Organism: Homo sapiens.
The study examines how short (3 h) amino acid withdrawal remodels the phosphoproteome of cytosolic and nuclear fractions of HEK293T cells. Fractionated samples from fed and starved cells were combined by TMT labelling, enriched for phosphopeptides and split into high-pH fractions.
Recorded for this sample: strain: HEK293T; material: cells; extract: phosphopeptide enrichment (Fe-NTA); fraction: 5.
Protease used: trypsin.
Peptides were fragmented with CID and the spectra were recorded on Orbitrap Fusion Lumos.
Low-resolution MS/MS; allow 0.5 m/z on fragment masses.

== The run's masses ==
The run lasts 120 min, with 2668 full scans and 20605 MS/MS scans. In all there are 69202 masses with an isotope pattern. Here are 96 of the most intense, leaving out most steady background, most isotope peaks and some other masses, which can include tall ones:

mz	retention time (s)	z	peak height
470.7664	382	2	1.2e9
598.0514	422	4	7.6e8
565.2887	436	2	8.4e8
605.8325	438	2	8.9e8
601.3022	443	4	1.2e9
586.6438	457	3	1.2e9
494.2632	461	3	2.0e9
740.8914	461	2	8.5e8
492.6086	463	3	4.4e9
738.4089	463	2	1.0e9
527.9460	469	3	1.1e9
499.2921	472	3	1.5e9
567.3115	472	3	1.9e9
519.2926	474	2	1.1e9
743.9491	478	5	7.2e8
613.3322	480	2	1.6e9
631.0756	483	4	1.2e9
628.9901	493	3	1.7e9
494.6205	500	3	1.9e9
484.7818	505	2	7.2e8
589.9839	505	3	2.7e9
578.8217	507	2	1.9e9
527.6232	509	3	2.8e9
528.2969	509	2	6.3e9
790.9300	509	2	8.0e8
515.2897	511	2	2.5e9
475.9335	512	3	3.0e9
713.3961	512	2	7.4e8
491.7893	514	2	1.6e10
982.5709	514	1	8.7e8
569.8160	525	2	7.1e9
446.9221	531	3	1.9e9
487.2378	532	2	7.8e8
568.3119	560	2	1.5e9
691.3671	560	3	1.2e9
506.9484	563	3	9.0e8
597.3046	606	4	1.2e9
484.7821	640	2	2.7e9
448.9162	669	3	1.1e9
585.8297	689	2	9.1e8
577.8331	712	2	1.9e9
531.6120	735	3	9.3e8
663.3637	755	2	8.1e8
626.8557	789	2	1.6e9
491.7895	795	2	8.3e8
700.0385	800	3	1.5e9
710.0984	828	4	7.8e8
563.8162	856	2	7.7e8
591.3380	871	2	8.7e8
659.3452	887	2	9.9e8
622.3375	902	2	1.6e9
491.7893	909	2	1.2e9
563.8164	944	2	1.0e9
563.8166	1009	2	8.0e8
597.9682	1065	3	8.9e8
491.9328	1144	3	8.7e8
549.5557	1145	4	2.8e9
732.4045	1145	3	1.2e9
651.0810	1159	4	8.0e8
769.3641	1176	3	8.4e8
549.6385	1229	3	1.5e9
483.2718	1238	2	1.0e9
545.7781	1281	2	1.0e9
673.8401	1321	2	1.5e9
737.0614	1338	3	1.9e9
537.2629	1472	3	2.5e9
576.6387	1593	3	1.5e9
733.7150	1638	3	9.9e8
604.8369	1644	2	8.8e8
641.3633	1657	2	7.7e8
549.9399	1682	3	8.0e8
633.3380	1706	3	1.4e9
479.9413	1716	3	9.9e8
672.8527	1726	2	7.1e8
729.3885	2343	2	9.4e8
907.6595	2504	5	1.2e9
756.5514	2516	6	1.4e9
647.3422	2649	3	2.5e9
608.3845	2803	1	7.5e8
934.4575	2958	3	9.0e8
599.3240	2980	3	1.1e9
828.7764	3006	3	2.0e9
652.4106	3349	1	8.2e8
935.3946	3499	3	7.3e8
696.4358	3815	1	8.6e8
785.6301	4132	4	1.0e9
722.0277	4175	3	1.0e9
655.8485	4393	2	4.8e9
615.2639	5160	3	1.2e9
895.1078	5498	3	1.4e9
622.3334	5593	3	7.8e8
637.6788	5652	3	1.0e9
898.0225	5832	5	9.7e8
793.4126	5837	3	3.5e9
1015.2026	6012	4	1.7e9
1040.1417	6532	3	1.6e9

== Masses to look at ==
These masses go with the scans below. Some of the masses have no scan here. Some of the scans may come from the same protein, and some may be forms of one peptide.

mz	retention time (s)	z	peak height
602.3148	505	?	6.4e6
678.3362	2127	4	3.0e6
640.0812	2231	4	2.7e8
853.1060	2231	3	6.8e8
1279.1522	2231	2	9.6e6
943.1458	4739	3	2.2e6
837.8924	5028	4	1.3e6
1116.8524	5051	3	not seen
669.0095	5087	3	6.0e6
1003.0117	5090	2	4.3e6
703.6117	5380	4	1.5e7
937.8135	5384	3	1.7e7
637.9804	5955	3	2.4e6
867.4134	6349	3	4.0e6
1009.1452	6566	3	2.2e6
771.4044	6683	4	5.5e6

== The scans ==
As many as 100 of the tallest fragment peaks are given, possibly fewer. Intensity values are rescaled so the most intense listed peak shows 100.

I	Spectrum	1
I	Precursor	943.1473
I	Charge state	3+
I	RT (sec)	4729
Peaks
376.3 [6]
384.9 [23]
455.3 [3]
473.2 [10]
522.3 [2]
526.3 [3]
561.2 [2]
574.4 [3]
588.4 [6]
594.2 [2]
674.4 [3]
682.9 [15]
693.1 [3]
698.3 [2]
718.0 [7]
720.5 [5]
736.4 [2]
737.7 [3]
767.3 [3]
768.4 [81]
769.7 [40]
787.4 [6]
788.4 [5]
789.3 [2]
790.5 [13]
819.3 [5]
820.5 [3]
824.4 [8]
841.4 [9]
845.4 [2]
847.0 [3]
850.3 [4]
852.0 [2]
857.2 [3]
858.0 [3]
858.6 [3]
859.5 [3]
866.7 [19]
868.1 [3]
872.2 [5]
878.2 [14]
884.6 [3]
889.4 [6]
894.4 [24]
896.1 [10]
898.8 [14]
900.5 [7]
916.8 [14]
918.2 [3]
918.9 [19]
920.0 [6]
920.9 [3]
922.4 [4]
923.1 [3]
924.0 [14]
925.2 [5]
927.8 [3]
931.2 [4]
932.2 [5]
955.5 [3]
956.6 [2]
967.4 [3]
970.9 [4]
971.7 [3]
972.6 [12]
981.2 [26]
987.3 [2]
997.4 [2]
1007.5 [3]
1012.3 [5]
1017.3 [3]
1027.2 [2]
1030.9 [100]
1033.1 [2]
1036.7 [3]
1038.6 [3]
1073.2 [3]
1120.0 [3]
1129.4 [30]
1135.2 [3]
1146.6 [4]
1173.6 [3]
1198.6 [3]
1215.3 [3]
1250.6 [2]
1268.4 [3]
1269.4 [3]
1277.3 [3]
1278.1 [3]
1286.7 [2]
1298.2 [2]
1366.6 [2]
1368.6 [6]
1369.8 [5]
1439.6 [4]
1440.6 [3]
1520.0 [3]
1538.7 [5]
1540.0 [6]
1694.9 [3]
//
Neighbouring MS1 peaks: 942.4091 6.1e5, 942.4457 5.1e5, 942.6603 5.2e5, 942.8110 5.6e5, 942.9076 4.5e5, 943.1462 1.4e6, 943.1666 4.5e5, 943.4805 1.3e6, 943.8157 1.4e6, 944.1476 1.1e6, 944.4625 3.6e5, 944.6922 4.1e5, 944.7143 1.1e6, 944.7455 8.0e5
Best candidate: [+229.1629]-M[+15.9949]PDEPEEPVVAVSS[+79.9663]PAVPPPTK[+229.1629] - fairly high; else [+229.1629]-M[+15.9949]PDEPEEPVVAVS[+79.9663]SPAVPPPTK[+229.1629] - very low
From: Bromodomain-containing protein 4 (BRD4, O60885)
Assignments, assuming the first:
y1	376.3
y3	574.4
y5	768.4
y5++	384.9
y15++	878.2
y19++	1120.0
b9	1269.4
b10	1368.6
b11	1439.6
b12	1538.7
b16++	981.2
b17++	1030.9
a3	561.2
b11 13C	1440.6

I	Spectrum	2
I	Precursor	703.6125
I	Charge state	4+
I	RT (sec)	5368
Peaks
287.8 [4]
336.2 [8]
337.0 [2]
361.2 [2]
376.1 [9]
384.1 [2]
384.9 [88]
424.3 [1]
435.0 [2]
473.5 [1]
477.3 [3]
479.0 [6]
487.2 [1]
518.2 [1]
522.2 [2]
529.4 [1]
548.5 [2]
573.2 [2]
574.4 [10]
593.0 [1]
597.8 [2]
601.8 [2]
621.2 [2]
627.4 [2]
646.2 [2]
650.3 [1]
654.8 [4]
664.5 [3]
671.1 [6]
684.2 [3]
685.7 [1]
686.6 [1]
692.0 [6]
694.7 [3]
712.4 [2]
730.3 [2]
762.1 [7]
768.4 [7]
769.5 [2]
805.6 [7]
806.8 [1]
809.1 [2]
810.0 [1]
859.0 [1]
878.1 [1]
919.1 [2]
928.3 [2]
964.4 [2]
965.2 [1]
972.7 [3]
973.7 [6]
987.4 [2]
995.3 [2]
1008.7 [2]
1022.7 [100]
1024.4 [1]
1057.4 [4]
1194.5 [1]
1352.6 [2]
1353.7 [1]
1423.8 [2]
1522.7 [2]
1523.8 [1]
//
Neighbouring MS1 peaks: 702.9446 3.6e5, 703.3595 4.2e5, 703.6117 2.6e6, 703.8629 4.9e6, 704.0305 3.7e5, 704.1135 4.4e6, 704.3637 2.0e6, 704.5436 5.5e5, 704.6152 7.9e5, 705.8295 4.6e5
Relative to scan 1, the neutral mass is about 16.00 Da lighter. The peaks in common include scan 1's y1, y3, y5 and y5++. Shifted by that mass, divided by the ion's charge: that scan's b10 to 1352.6, b17++ to 1022.7.
Best candidate: [+229.1629]-MPDEPEEPVVAVSS[+79.9663]PAVPPPTK[+229.1629] - fairly high
From: Bromodomain-containing protein 4 (BRD4, O60885)
Assignments:
y1	376.1
y2	477.3
y3	574.4
y3++	287.8
y4++	336.2
y5	768.4
y5++	384.9
y9++	601.8
y11++	694.7
b3	573.2
b7	1057.4
b9++	627.4
b10	1352.6
b12++	762.1
b13++	805.6
b17++	1022.7
b4-H2O	684.2
b17-H3PO4++	973.7
y5 13C	769.5
b10 13C	1353.7

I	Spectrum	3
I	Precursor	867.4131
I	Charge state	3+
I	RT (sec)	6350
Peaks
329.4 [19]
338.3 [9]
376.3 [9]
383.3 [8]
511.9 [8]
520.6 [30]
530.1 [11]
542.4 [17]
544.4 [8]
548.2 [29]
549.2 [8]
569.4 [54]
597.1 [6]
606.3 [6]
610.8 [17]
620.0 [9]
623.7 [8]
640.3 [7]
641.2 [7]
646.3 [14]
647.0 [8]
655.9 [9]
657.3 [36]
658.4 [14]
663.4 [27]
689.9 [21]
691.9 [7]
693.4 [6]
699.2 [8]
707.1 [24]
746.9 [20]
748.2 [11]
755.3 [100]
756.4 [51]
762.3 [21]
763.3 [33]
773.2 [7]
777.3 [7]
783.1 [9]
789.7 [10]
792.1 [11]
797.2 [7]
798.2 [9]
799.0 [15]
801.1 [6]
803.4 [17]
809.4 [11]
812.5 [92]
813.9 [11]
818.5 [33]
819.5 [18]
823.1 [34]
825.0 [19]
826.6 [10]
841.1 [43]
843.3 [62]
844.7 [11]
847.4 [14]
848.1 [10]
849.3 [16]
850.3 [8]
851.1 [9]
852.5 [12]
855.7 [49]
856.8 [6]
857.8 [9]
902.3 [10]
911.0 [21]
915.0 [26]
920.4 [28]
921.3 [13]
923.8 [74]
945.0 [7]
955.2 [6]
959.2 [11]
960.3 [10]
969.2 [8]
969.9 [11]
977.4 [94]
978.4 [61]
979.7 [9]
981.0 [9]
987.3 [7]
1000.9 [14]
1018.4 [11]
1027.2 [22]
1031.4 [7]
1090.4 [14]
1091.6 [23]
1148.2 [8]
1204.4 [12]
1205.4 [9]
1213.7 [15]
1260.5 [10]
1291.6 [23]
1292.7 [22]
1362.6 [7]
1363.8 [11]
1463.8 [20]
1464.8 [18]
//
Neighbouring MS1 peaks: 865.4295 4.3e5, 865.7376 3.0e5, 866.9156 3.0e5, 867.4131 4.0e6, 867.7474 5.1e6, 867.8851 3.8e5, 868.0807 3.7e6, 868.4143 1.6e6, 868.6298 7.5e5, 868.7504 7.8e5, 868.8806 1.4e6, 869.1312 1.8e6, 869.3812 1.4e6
Best candidate: [+229.1629]-RS[+79.9663]SDPLGDTASNLGSAVDELMR - low; else [+229.1629]-RSS[+79.9663]DPLGDTASNLGSAVDELMR - very low
From: E3 ubiquitin-protein ligase HUWE1 (HUWE1, Q7Z6Z7)
Assignments, assuming the first:
y4	548.2
y5	663.4
y6	762.3
y9	977.4
y10	1090.4
y12	1291.6
y13	1362.6
y14	1463.8
y16++	818.5
y18++	923.8
y19++	981.0
b3	640.3
b4	755.3
b5	852.5
b7++	511.9
b8++	569.4
b9++	620.0
b13++	812.5
b14++	841.1
b17++	969.9
b18++	1027.2
b19++	1091.6
b20++	1148.2
b21++	1213.7
b4-H3PO4	657.3
b4-H3PO4++	329.4
b10-H3PO4++	606.3
b11-H2O++	689.9
b12-H2O++	746.9
b13-H3PO4++	763.3
b13-H2O++	803.4
b14-H3PO4++	792.1
b16-H2O++	911.0
y12++ or y5-NH3	646.3
y4 13C	549.2
b4-H3PO4 13C	658.4
b4 13C	756.4
y9 13C	978.4
y12 13C	1292.7
y14 13C	1464.8

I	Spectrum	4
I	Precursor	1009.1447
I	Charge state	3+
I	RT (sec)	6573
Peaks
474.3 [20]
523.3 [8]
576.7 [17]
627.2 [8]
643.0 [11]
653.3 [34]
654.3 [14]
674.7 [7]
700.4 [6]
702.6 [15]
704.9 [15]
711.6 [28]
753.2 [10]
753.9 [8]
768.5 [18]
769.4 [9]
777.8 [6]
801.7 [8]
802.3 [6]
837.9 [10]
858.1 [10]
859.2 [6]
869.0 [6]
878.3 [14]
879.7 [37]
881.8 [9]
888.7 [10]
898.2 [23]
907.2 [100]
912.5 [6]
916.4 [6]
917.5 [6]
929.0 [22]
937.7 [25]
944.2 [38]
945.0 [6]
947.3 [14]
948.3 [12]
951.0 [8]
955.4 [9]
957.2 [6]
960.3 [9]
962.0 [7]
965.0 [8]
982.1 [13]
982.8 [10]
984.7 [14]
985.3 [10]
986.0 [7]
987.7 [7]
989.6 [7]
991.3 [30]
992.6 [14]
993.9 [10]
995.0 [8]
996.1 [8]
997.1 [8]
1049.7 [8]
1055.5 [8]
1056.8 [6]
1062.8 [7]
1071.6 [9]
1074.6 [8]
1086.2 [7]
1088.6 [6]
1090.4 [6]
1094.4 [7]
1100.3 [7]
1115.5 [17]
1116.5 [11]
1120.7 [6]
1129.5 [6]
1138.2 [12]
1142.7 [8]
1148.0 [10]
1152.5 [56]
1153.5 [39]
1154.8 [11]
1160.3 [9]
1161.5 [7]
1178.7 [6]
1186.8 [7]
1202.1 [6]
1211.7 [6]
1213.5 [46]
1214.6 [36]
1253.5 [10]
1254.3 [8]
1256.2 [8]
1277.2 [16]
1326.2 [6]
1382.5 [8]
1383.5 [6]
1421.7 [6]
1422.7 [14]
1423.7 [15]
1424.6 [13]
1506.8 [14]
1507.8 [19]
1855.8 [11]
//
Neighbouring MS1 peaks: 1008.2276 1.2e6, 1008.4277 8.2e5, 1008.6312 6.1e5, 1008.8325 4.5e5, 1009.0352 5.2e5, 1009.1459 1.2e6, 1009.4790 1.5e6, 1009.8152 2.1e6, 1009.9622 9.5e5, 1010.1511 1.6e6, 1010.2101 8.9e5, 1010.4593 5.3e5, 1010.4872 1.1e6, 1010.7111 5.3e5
Best candidate: [+229.1629]-DEPPPLS[+79.9663]PAPLT[+79.9663]PATPSSLDPFFSR - high
From: E3 ubiquitin-protein ligase HUWE1 (HUWE1, Q7Z6Z7)
Assignments:
y5	653.3
y6	768.5
y9	1055.5
y10	1152.5
y10++	576.7
y11	1253.5
y11++	627.2
y13	1421.7
y13++	711.6
y16++	907.2
y18++	991.3
y19++	1074.6
b2	474.3
b9	1213.5
b11	1423.7
b15++	937.7
b16++	986.0
b19++	1129.5
y18-H2O++	982.1
b9-H3PO4	1115.5
b12-H3PO4	1506.8
b12-H3PO4++	753.9
b14-H3PO4++	837.9
b15-H2O	1855.8
b15-H3PO4++	888.7
b20-H3PO4++	1138.2
y5 13C	654.3
y6 13C	769.4
b9-H3PO4 13C	1116.5
y10 13C	1153.5
b9 13C	1214.6
y11 13C	1254.3
b11 13C	1424.6

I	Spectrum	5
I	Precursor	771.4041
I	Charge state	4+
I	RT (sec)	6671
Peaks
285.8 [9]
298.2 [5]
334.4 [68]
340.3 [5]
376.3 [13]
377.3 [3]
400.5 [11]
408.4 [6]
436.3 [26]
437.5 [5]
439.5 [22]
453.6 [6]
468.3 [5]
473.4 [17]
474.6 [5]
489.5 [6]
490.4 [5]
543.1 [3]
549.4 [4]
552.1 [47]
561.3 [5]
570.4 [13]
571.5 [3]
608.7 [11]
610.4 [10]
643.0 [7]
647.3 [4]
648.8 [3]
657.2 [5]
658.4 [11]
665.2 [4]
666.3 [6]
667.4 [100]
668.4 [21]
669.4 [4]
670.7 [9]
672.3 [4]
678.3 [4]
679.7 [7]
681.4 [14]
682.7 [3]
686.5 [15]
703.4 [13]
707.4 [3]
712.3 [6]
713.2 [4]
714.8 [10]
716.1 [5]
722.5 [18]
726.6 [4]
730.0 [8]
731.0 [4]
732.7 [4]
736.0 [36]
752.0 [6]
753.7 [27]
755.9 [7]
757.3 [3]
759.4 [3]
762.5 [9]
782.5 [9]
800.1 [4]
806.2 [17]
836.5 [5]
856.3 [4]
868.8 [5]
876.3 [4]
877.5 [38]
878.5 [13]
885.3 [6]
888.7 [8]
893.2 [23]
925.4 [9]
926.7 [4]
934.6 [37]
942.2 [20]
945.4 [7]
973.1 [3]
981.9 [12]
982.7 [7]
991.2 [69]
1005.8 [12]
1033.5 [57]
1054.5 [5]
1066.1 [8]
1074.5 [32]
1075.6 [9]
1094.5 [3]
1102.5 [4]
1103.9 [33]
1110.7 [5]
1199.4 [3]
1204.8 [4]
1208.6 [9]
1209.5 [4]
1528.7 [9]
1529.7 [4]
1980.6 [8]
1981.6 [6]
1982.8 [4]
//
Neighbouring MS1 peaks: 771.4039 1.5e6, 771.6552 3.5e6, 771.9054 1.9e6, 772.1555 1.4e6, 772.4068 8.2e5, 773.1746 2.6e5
Best candidate: [+229.1629]-GIPLATGDT[+79.9663]S[+79.9663]PEPELLPGAPLPPPK[+229.1629] - medium; else [+229.1629]-GIPLAT[+79.9663]GDTS[+79.9663]PEPELLPGAPLPPPK[+229.1629] - very low
From: Eukaryotic translation initiation factor 3 subunit G (EIF3G, O75821)
Assignments, assuming the first:
y1	376.3
y2	473.4
y3	570.4
y3++	285.8
y4	667.4
y4++	334.4
y6	877.5
y6++	439.5
y9++	552.1
y10++	608.7
b4	610.4
b5	681.4
b6	782.5
b12	1528.7
b15++	934.6
b16++	991.2
b19++	1103.9
y5-H2O	762.5
b12-H3PO4++	716.1
b12-H2O++	755.9
b16-H3PO4++	942.2
b16-H2O++	981.9
b19-H3PO4++	1054.5
b19-H2O++	1094.5
b15-H2O++ or y16-H3PO4++	925.4
y1 13C	377.3
y2 13C	474.6
y3 13C	571.5
y4 13C	668.4
y6 13C	878.5
b12 13C	1529.7

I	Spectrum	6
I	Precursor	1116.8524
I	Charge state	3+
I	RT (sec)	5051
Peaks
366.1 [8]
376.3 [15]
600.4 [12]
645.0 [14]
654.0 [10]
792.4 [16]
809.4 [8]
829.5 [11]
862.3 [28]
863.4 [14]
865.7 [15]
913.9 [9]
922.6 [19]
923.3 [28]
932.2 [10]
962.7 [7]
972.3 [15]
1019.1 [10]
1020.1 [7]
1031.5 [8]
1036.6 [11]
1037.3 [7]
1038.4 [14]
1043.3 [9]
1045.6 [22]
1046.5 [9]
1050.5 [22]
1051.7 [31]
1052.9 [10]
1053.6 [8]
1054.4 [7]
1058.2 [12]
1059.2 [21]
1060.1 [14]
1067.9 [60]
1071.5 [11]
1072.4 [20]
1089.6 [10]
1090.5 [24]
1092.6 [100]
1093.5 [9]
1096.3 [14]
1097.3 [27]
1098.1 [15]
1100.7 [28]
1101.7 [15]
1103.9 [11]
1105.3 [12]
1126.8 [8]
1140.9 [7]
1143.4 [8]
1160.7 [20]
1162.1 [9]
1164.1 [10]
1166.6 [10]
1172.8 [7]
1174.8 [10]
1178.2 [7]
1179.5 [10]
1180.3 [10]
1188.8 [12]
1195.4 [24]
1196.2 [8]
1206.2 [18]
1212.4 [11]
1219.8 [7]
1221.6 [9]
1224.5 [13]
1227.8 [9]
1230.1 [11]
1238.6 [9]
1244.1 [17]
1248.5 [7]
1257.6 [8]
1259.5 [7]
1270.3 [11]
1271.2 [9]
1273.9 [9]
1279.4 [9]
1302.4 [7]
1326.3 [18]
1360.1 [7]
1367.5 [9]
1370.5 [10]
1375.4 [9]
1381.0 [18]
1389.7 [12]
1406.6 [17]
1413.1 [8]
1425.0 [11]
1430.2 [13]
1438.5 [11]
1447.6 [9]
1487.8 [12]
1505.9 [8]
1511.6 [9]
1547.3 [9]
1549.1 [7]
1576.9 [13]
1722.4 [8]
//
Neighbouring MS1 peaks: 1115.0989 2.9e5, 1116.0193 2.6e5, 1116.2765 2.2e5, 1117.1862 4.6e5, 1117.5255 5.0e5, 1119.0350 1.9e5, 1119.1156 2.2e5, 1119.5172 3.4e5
Best candidate: [+229.1629]-PTGDFDS[+79.9663]K[+229.1629]PSWADQVEEEGEDDK[+229.1629] - low; else [+229.1629]-PTGDFDSK[+229.1629]PS[+79.9663]WADQVEEEGEDDK[+229.1629] - low
From: Eukaryotic translation initiation factor 3 subunit G (EIF3G, O75821)
Assignments, assuming the first:
y1	376.3
y5	792.4
y7	1050.5
y8	1179.5
y10	1406.6
y16++	1160.7
y17++	1244.1
y19++	1375.4
y22++	1511.6
b4	600.4
b13++	972.3
b18++	1279.4
y19-H3PO4++	1326.3
b8-H3PO4++	645.0
b12-H3PO4++	865.7
b18-H3PO4++	1230.1
y8 13C	1180.3

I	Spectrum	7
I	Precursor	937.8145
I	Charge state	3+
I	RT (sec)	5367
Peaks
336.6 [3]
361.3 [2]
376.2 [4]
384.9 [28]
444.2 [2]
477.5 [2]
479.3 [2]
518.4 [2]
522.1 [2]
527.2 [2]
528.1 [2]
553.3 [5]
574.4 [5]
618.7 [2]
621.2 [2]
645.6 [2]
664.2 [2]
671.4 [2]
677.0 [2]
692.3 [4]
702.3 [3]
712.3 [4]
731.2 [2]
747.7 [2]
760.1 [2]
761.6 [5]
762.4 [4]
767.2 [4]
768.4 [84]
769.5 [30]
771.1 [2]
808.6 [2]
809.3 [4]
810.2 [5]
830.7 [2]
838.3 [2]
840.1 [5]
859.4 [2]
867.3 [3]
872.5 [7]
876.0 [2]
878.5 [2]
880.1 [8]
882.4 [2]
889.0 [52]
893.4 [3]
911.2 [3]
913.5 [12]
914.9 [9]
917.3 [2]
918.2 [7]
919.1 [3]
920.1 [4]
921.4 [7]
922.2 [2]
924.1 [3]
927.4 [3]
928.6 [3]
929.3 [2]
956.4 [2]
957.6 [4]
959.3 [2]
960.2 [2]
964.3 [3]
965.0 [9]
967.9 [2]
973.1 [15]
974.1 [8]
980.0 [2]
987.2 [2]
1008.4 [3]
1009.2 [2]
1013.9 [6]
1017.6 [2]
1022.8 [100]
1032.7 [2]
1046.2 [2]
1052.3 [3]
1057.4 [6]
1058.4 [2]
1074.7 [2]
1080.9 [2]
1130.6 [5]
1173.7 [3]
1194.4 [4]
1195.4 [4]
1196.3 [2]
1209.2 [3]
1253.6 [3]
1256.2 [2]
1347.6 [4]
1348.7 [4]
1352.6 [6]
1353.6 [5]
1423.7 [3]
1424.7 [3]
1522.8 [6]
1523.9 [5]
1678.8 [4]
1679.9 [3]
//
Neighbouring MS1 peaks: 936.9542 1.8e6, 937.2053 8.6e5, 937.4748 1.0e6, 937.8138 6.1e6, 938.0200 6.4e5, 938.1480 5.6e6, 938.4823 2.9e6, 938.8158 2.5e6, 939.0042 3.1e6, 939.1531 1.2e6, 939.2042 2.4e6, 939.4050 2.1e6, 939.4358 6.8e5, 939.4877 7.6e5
The same neutral mass as scan 2, at another charge and at about the same time. The peaks in common include scan 2's b7, b10, b17++, y1, y2, y3, y5 and y5++.
Best candidate: [+229.1629]-MPDEPEEPVVAVSS[+79.9663]PAVPPPTK[+229.1629] - medium; else [+229.1629]-MPDEPEEPVVAVS[+79.9663]SPAVPPPTK[+229.1629] - very low
From: Bromodomain-containing protein 4 (BRD4, O60885)
Assignments, assuming the first:
y1	376.2
y2	477.5
y3	574.4
y5	768.4
y5++	384.9
b4	702.3
b7	1057.4
b9	1253.6
b10	1352.6
b11	1423.7
b11++	712.3
b12	1522.8
b14++	889.0
b16++	973.1
b17++	1022.8
b14-H3PO4	1678.8
b14-H3PO4++	840.1
b14-H2O++	880.1
b16-H3PO4++	924.1
y5 13C	769.5
b7 13C	1058.4
b10 13C	1353.6
b11 13C	1424.7
b12 13C	1523.9
b14-H3PO4 13C	1679.9

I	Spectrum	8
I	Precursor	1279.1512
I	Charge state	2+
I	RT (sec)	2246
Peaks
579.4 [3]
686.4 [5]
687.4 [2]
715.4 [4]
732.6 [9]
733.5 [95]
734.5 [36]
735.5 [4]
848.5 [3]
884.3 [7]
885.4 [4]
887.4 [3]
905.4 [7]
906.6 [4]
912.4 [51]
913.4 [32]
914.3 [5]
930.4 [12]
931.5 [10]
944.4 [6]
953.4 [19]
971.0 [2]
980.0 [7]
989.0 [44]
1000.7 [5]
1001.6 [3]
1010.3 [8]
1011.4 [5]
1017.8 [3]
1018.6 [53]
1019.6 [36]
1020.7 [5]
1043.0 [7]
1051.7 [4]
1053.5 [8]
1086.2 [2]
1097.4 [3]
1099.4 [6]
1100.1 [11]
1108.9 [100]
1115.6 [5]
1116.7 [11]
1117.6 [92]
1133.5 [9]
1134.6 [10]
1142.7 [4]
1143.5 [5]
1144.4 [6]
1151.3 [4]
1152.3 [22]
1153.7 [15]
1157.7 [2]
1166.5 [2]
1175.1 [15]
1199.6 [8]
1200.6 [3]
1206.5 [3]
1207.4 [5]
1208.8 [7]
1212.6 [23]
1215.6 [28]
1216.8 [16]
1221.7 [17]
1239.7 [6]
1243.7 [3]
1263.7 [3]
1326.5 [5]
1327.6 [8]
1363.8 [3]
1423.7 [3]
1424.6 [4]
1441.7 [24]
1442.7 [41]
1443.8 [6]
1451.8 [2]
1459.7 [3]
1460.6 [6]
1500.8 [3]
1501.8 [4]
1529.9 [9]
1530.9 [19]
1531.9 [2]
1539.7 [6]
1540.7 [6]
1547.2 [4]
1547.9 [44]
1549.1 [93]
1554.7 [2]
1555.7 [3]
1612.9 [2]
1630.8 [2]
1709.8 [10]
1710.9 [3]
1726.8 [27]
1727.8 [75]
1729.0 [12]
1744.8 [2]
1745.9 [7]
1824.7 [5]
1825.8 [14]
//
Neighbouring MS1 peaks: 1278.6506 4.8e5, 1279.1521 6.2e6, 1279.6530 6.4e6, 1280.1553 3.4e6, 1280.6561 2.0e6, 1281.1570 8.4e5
Best candidate: [+42.0106]-S[+79.9663]DQEAK[+229.1629]PSTEDLGDK[+229.1629]K[+229.1629] - high
From: Small ubiquitin-related modifier 1 (SUMO1, P63165)
Assignments:
y2	733.5
y3	848.5
y5	1018.6
y6	1133.5
y8	1363.8
y10	1547.9
y11++	953.4
y12++	989.0
y15++	1175.1
b6	1010.3
b10	1424.6
b11	1539.7
b13	1709.8
b14	1824.7
y5-H2O	1000.7
y6-H2O	1115.6
y6-NH3	1116.7
y10-H2O	1529.9
y10-NH3	1530.9
b6-H3PO4	912.4
b10-H3PO4	1326.5
b11-H3PO4	1441.7
b12-H3PO4	1554.7
b14-H3PO4	1726.8
y2 13C	734.5
b6-H3PO4 13C	913.4
b6 13C	1011.4
y5 13C	1019.6
y10-NH3 13C	1531.9
b11 13C	1540.7
b13 13C	1710.9

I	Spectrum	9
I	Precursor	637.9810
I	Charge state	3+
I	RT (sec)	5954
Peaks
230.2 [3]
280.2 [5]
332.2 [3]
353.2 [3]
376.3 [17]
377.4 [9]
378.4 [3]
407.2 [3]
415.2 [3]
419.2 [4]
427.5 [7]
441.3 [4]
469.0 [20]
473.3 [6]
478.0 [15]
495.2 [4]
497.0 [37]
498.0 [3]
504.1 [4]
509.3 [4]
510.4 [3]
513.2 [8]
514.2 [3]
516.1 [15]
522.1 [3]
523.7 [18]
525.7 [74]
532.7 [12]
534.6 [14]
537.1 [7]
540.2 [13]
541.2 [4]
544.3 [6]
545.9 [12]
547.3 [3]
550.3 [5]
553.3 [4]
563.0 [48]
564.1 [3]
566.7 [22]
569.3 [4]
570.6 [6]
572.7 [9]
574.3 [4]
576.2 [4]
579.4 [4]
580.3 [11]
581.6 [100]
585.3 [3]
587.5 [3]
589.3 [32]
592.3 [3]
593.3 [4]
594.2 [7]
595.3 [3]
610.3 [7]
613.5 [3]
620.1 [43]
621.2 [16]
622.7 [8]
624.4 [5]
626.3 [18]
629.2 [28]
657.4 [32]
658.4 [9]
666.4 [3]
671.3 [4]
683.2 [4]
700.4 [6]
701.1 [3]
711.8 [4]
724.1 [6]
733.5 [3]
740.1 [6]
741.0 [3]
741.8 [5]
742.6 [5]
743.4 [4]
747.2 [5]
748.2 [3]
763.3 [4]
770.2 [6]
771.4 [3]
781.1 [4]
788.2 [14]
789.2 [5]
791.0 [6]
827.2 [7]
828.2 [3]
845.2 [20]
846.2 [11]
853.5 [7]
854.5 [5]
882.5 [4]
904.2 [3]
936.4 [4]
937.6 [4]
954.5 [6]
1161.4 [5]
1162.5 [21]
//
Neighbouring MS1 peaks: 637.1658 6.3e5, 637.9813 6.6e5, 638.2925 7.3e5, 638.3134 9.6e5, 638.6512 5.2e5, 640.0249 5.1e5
Best candidate: [+229.1629]-NEALPVTLGFQT[+79.9663]PES - fairly high
From: Cytoskeleton-associated protein 2-like (CKAP2L, Q8IYA6)
Assignments:
y4	513.2
y6	788.2
y7	845.2
b3	544.3
b4	657.4
b6	853.5
b7	954.5
b7++	478.0
b8++	534.6
b9++	563.0
y4-H3PO4	415.2
y7-H3PO4	747.2
b7-H2O++	469.0
a3	516.1
a4	629.2
y4 13C	514.2
b4 13C	658.4
y7-H3PO4 13C	748.2
y6 13C	789.2
y7 13C	846.2
b6 13C	854.5

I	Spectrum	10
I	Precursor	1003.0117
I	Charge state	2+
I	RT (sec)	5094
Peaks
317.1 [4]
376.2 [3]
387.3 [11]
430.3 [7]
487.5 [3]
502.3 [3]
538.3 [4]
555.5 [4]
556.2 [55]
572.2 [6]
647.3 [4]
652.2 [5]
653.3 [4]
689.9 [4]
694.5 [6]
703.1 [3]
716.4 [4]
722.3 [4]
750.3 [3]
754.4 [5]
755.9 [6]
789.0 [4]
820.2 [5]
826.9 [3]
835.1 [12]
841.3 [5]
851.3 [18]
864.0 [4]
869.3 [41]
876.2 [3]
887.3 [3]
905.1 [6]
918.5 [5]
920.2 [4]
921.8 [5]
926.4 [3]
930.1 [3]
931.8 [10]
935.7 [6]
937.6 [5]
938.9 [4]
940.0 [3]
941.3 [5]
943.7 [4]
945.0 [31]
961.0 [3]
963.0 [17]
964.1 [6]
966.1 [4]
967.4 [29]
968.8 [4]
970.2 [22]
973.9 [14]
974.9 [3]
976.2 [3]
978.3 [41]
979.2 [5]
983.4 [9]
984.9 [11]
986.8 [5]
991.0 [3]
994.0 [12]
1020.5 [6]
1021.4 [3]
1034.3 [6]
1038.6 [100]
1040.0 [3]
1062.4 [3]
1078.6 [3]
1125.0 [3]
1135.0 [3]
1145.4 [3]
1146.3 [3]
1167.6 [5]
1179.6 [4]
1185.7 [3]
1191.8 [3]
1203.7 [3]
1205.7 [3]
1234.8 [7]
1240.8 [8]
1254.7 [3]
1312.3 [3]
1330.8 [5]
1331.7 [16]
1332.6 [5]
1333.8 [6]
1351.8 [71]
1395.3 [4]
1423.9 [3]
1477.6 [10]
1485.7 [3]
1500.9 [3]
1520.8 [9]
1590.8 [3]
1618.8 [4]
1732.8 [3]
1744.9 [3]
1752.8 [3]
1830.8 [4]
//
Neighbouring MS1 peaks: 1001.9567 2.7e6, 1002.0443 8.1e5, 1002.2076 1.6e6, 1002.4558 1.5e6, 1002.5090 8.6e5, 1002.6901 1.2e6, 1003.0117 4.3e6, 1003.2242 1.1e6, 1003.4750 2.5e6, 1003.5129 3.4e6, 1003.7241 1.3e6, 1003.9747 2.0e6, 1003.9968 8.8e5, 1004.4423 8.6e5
Best candidate: [+229.1629]-SLGS[+79.9663]PSEPPQTLDLVR - high
From: Regulation of nuclear pre-mRNA domain-containing protein 1A (RPRD1A, Q96P16)
Assignments:
y3	387.3
y4	502.3
y6	716.4
y9	1038.6
y10	1167.6
y11	1254.7
y12	1351.8
b1	317.1
b2	430.3
b7	967.4
b13	1618.8
y9-H2O	1020.5
y12-H2O	1333.8
y14-H3PO4	1477.6
y15-H3PO4	1590.8
b4-H3PO4	556.2
b5-H3PO4	653.3
b7-H3PO4	869.3
b12-H2O	1485.7
b13-H3PO4	1520.8
b15-H3PO4	1732.8
prec-H2O++	994.0
y9-H2O 13C	1021.4

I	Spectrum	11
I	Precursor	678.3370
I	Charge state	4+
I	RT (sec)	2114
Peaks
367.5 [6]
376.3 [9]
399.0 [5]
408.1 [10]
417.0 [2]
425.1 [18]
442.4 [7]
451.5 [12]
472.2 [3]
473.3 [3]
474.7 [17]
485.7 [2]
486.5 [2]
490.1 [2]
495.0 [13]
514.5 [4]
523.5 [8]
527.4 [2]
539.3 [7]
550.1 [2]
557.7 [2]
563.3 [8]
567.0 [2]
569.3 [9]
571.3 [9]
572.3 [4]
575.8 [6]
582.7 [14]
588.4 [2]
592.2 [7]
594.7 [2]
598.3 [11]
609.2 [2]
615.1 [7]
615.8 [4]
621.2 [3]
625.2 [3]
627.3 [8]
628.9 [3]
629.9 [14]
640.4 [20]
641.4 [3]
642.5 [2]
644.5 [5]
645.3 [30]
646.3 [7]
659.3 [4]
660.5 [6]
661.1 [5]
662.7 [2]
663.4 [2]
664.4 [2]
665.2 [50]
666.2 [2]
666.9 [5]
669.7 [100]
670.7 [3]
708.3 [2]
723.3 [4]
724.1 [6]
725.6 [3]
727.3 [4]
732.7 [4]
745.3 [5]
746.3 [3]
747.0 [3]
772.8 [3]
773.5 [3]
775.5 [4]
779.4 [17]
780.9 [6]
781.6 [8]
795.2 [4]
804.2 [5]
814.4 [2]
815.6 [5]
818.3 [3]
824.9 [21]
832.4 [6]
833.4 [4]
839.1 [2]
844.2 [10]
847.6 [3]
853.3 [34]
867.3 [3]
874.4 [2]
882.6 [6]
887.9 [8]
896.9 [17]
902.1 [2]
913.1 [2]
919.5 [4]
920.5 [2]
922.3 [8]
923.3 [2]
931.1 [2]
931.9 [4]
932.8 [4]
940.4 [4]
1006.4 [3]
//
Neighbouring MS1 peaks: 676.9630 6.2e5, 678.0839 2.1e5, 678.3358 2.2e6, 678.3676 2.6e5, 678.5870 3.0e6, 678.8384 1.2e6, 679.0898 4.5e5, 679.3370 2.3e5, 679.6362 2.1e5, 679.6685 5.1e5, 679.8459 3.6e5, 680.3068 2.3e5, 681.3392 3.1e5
Best candidate: [+229.1629]-ELVSSSSSGSDS[+79.9663]DSEVDK[+229.1629]K[+229.1629] - low; else [+229.1629]-ELVSSSSSGSDSDS[+79.9663]EVDK[+229.1629]K[+229.1629] - very low; else [+229.1629]-ELVSSSSS[+79.9663]GSDSDSEVDK[+229.1629]K[+229.1629] - very low; else [+229.1629]-ELVSSSSSGS[+79.9663]DSDSEVDK[+229.1629]K[+229.1629] - very low
From: Activated RNA polymerase II transcriptional coactivator p15 (SUB1, P53999)
Assignments, assuming the first:
y1	376.3
y3++	425.1
y4++	474.7
y6++	582.7
y10++	824.9
y11++	853.3
y11+++	569.3
y12++	896.9
y12+++	598.3
y13+++	627.3
b2	472.2
b3	571.3
b6	832.4
b7	919.5
b8	1006.4
b9-H2O++	523.5
b4-H2O or y7++	640.4
b3 13C	572.3
b7 13C	920.5

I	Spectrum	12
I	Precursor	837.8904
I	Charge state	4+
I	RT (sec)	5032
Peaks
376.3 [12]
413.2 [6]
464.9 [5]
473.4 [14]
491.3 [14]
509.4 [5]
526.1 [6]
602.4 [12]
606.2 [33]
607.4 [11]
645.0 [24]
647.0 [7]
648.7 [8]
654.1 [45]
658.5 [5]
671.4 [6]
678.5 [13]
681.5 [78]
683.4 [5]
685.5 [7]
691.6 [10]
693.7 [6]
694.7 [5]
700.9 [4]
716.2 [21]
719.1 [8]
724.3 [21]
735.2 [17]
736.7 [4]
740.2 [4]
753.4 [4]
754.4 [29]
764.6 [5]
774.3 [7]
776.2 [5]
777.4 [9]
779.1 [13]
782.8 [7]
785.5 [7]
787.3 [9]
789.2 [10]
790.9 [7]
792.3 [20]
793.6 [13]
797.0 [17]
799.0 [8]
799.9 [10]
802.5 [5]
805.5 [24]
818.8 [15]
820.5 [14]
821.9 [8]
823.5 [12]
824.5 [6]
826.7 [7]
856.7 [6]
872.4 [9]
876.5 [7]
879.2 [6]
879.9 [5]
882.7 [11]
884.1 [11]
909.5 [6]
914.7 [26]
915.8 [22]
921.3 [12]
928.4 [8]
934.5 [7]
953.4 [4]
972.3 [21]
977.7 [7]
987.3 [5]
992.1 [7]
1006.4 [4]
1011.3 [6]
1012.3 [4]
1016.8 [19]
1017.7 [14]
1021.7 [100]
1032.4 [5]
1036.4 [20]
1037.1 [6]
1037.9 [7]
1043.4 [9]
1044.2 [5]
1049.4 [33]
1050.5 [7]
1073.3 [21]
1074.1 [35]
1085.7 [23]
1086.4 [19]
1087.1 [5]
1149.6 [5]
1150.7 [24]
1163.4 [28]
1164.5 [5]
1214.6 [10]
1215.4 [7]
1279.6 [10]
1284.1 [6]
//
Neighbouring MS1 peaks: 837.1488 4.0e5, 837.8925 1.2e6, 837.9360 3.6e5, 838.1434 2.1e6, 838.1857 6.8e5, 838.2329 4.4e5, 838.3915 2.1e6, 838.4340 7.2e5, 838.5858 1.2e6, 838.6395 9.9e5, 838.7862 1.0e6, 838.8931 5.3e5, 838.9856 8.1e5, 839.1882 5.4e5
Best candidate: [+229.1629]-PTGDFDS[+79.9663]K[+229.1629]PSWADQVEEEGEDDK[+229.1629] - low; else [+229.1629]-PT[+79.9663]GDFDSK[+229.1629]PSWADQVEEEGEDDK[+229.1629] - very low; else [+229.1629]-PTGDFDSK[+229.1629]PS[+79.9663]WADQVEEEGEDDK[+229.1629] - very low
From: Eukaryotic translation initiation factor 3 subunit G (EIF3G, O75821)
Assignments, assuming the first:
y1	376.3
y2	491.3
y3	606.2
y4	735.2
y5	792.3
y6	921.3
y12++	797.0
b12++	914.7
b13++	972.3
b15++	1085.7
b17++	1214.6
y7-H2O	1032.4
b8-H3PO4++	645.0
b15-H3PO4++ or b14++	1036.4
y3 13C	607.4

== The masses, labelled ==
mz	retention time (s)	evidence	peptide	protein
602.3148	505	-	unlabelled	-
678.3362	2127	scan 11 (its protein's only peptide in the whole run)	[+229.1629]-ELVSSSSSGSDS[+79.9663]DSEVDK[+229.1629]K[+229.1629] (site uncertain)	SUB1 (rests on one peptide)
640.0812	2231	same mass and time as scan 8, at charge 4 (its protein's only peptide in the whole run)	[+42.0106]-S[+79.9663]DQEAK[+229.1629]PSTEDLGDK[+229.1629]K[+229.1629]	SUMO1 (rests on one peptide)
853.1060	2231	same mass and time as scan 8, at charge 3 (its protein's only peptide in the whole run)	[+42.0106]-S[+79.9663]DQEAK[+229.1629]PSTEDLGDK[+229.1629]K[+229.1629]	SUMO1 (rests on one peptide)
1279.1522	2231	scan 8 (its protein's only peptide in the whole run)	[+42.0106]-S[+79.9663]DQEAK[+229.1629]PSTEDLGDK[+229.1629]K[+229.1629]	SUMO1 (rests on one peptide)
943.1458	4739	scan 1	[+229.1629]-M[+15.9949]PDEPEEPVVAVSS[+79.9663]PAVPPPTK[+229.1629] (site uncertain)	BRD4
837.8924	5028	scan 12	[+229.1629]-PTGDFDS[+79.9663]K[+229.1629]PSWADQVEEEGEDDK[+229.1629] (site uncertain)	EIF3G
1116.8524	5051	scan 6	[+229.1629]-PTGDFDS[+79.9663]K[+229.1629]PSWADQVEEEGEDDK[+229.1629] (site uncertain)	EIF3G
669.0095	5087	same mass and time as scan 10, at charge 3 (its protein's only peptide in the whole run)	[+229.1629]-SLGS[+79.9663]PSEPPQTLDLVR	RPRD1A (rests on one peptide)
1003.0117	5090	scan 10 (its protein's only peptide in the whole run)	[+229.1629]-SLGS[+79.9663]PSEPPQTLDLVR	RPRD1A (rests on one peptide)
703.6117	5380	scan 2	[+229.1629]-MPDEPEEPVVAVSS[+79.9663]PAVPPPTK[+229.1629]	BRD4
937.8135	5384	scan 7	[+229.1629]-MPDEPEEPVVAVSS[+79.9663]PAVPPPTK[+229.1629] (site uncertain)	BRD4
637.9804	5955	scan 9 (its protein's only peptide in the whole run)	[+229.1629]-NEALPVTLGFQT[+79.9663]PES	CKAP2L (rests on one peptide)
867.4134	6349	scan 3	[+229.1629]-RS[+79.9663]SDPLGDTASNLGSAVDELMR (site uncertain)	HUWE1
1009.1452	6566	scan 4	[+229.1629]-DEPPPLS[+79.9663]PAPLT[+79.9663]PATPSSLDPFFSR	HUWE1
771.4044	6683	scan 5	[+229.1629]-GIPLATGDT[+79.9663]S[+79.9663]PEPELLPGAPLPPPK[+229.1629] (site uncertain)	EIF3G

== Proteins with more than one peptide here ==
- Scans 3 and 4: 2 peptides of E3 ubiquitin-protein ligase HUWE1 (HUWE1, Q7Z6Z7). These scans cover residues 647-668 and 3913-3937 of its 4374 residues.
- Scans 5, 6 and 12: 2 peptides of Eukaryotic translation initiation factor 3 subunit G (EIF3G, O75821). These scans cover residues 2-24 and 33-57 of its 320 residues.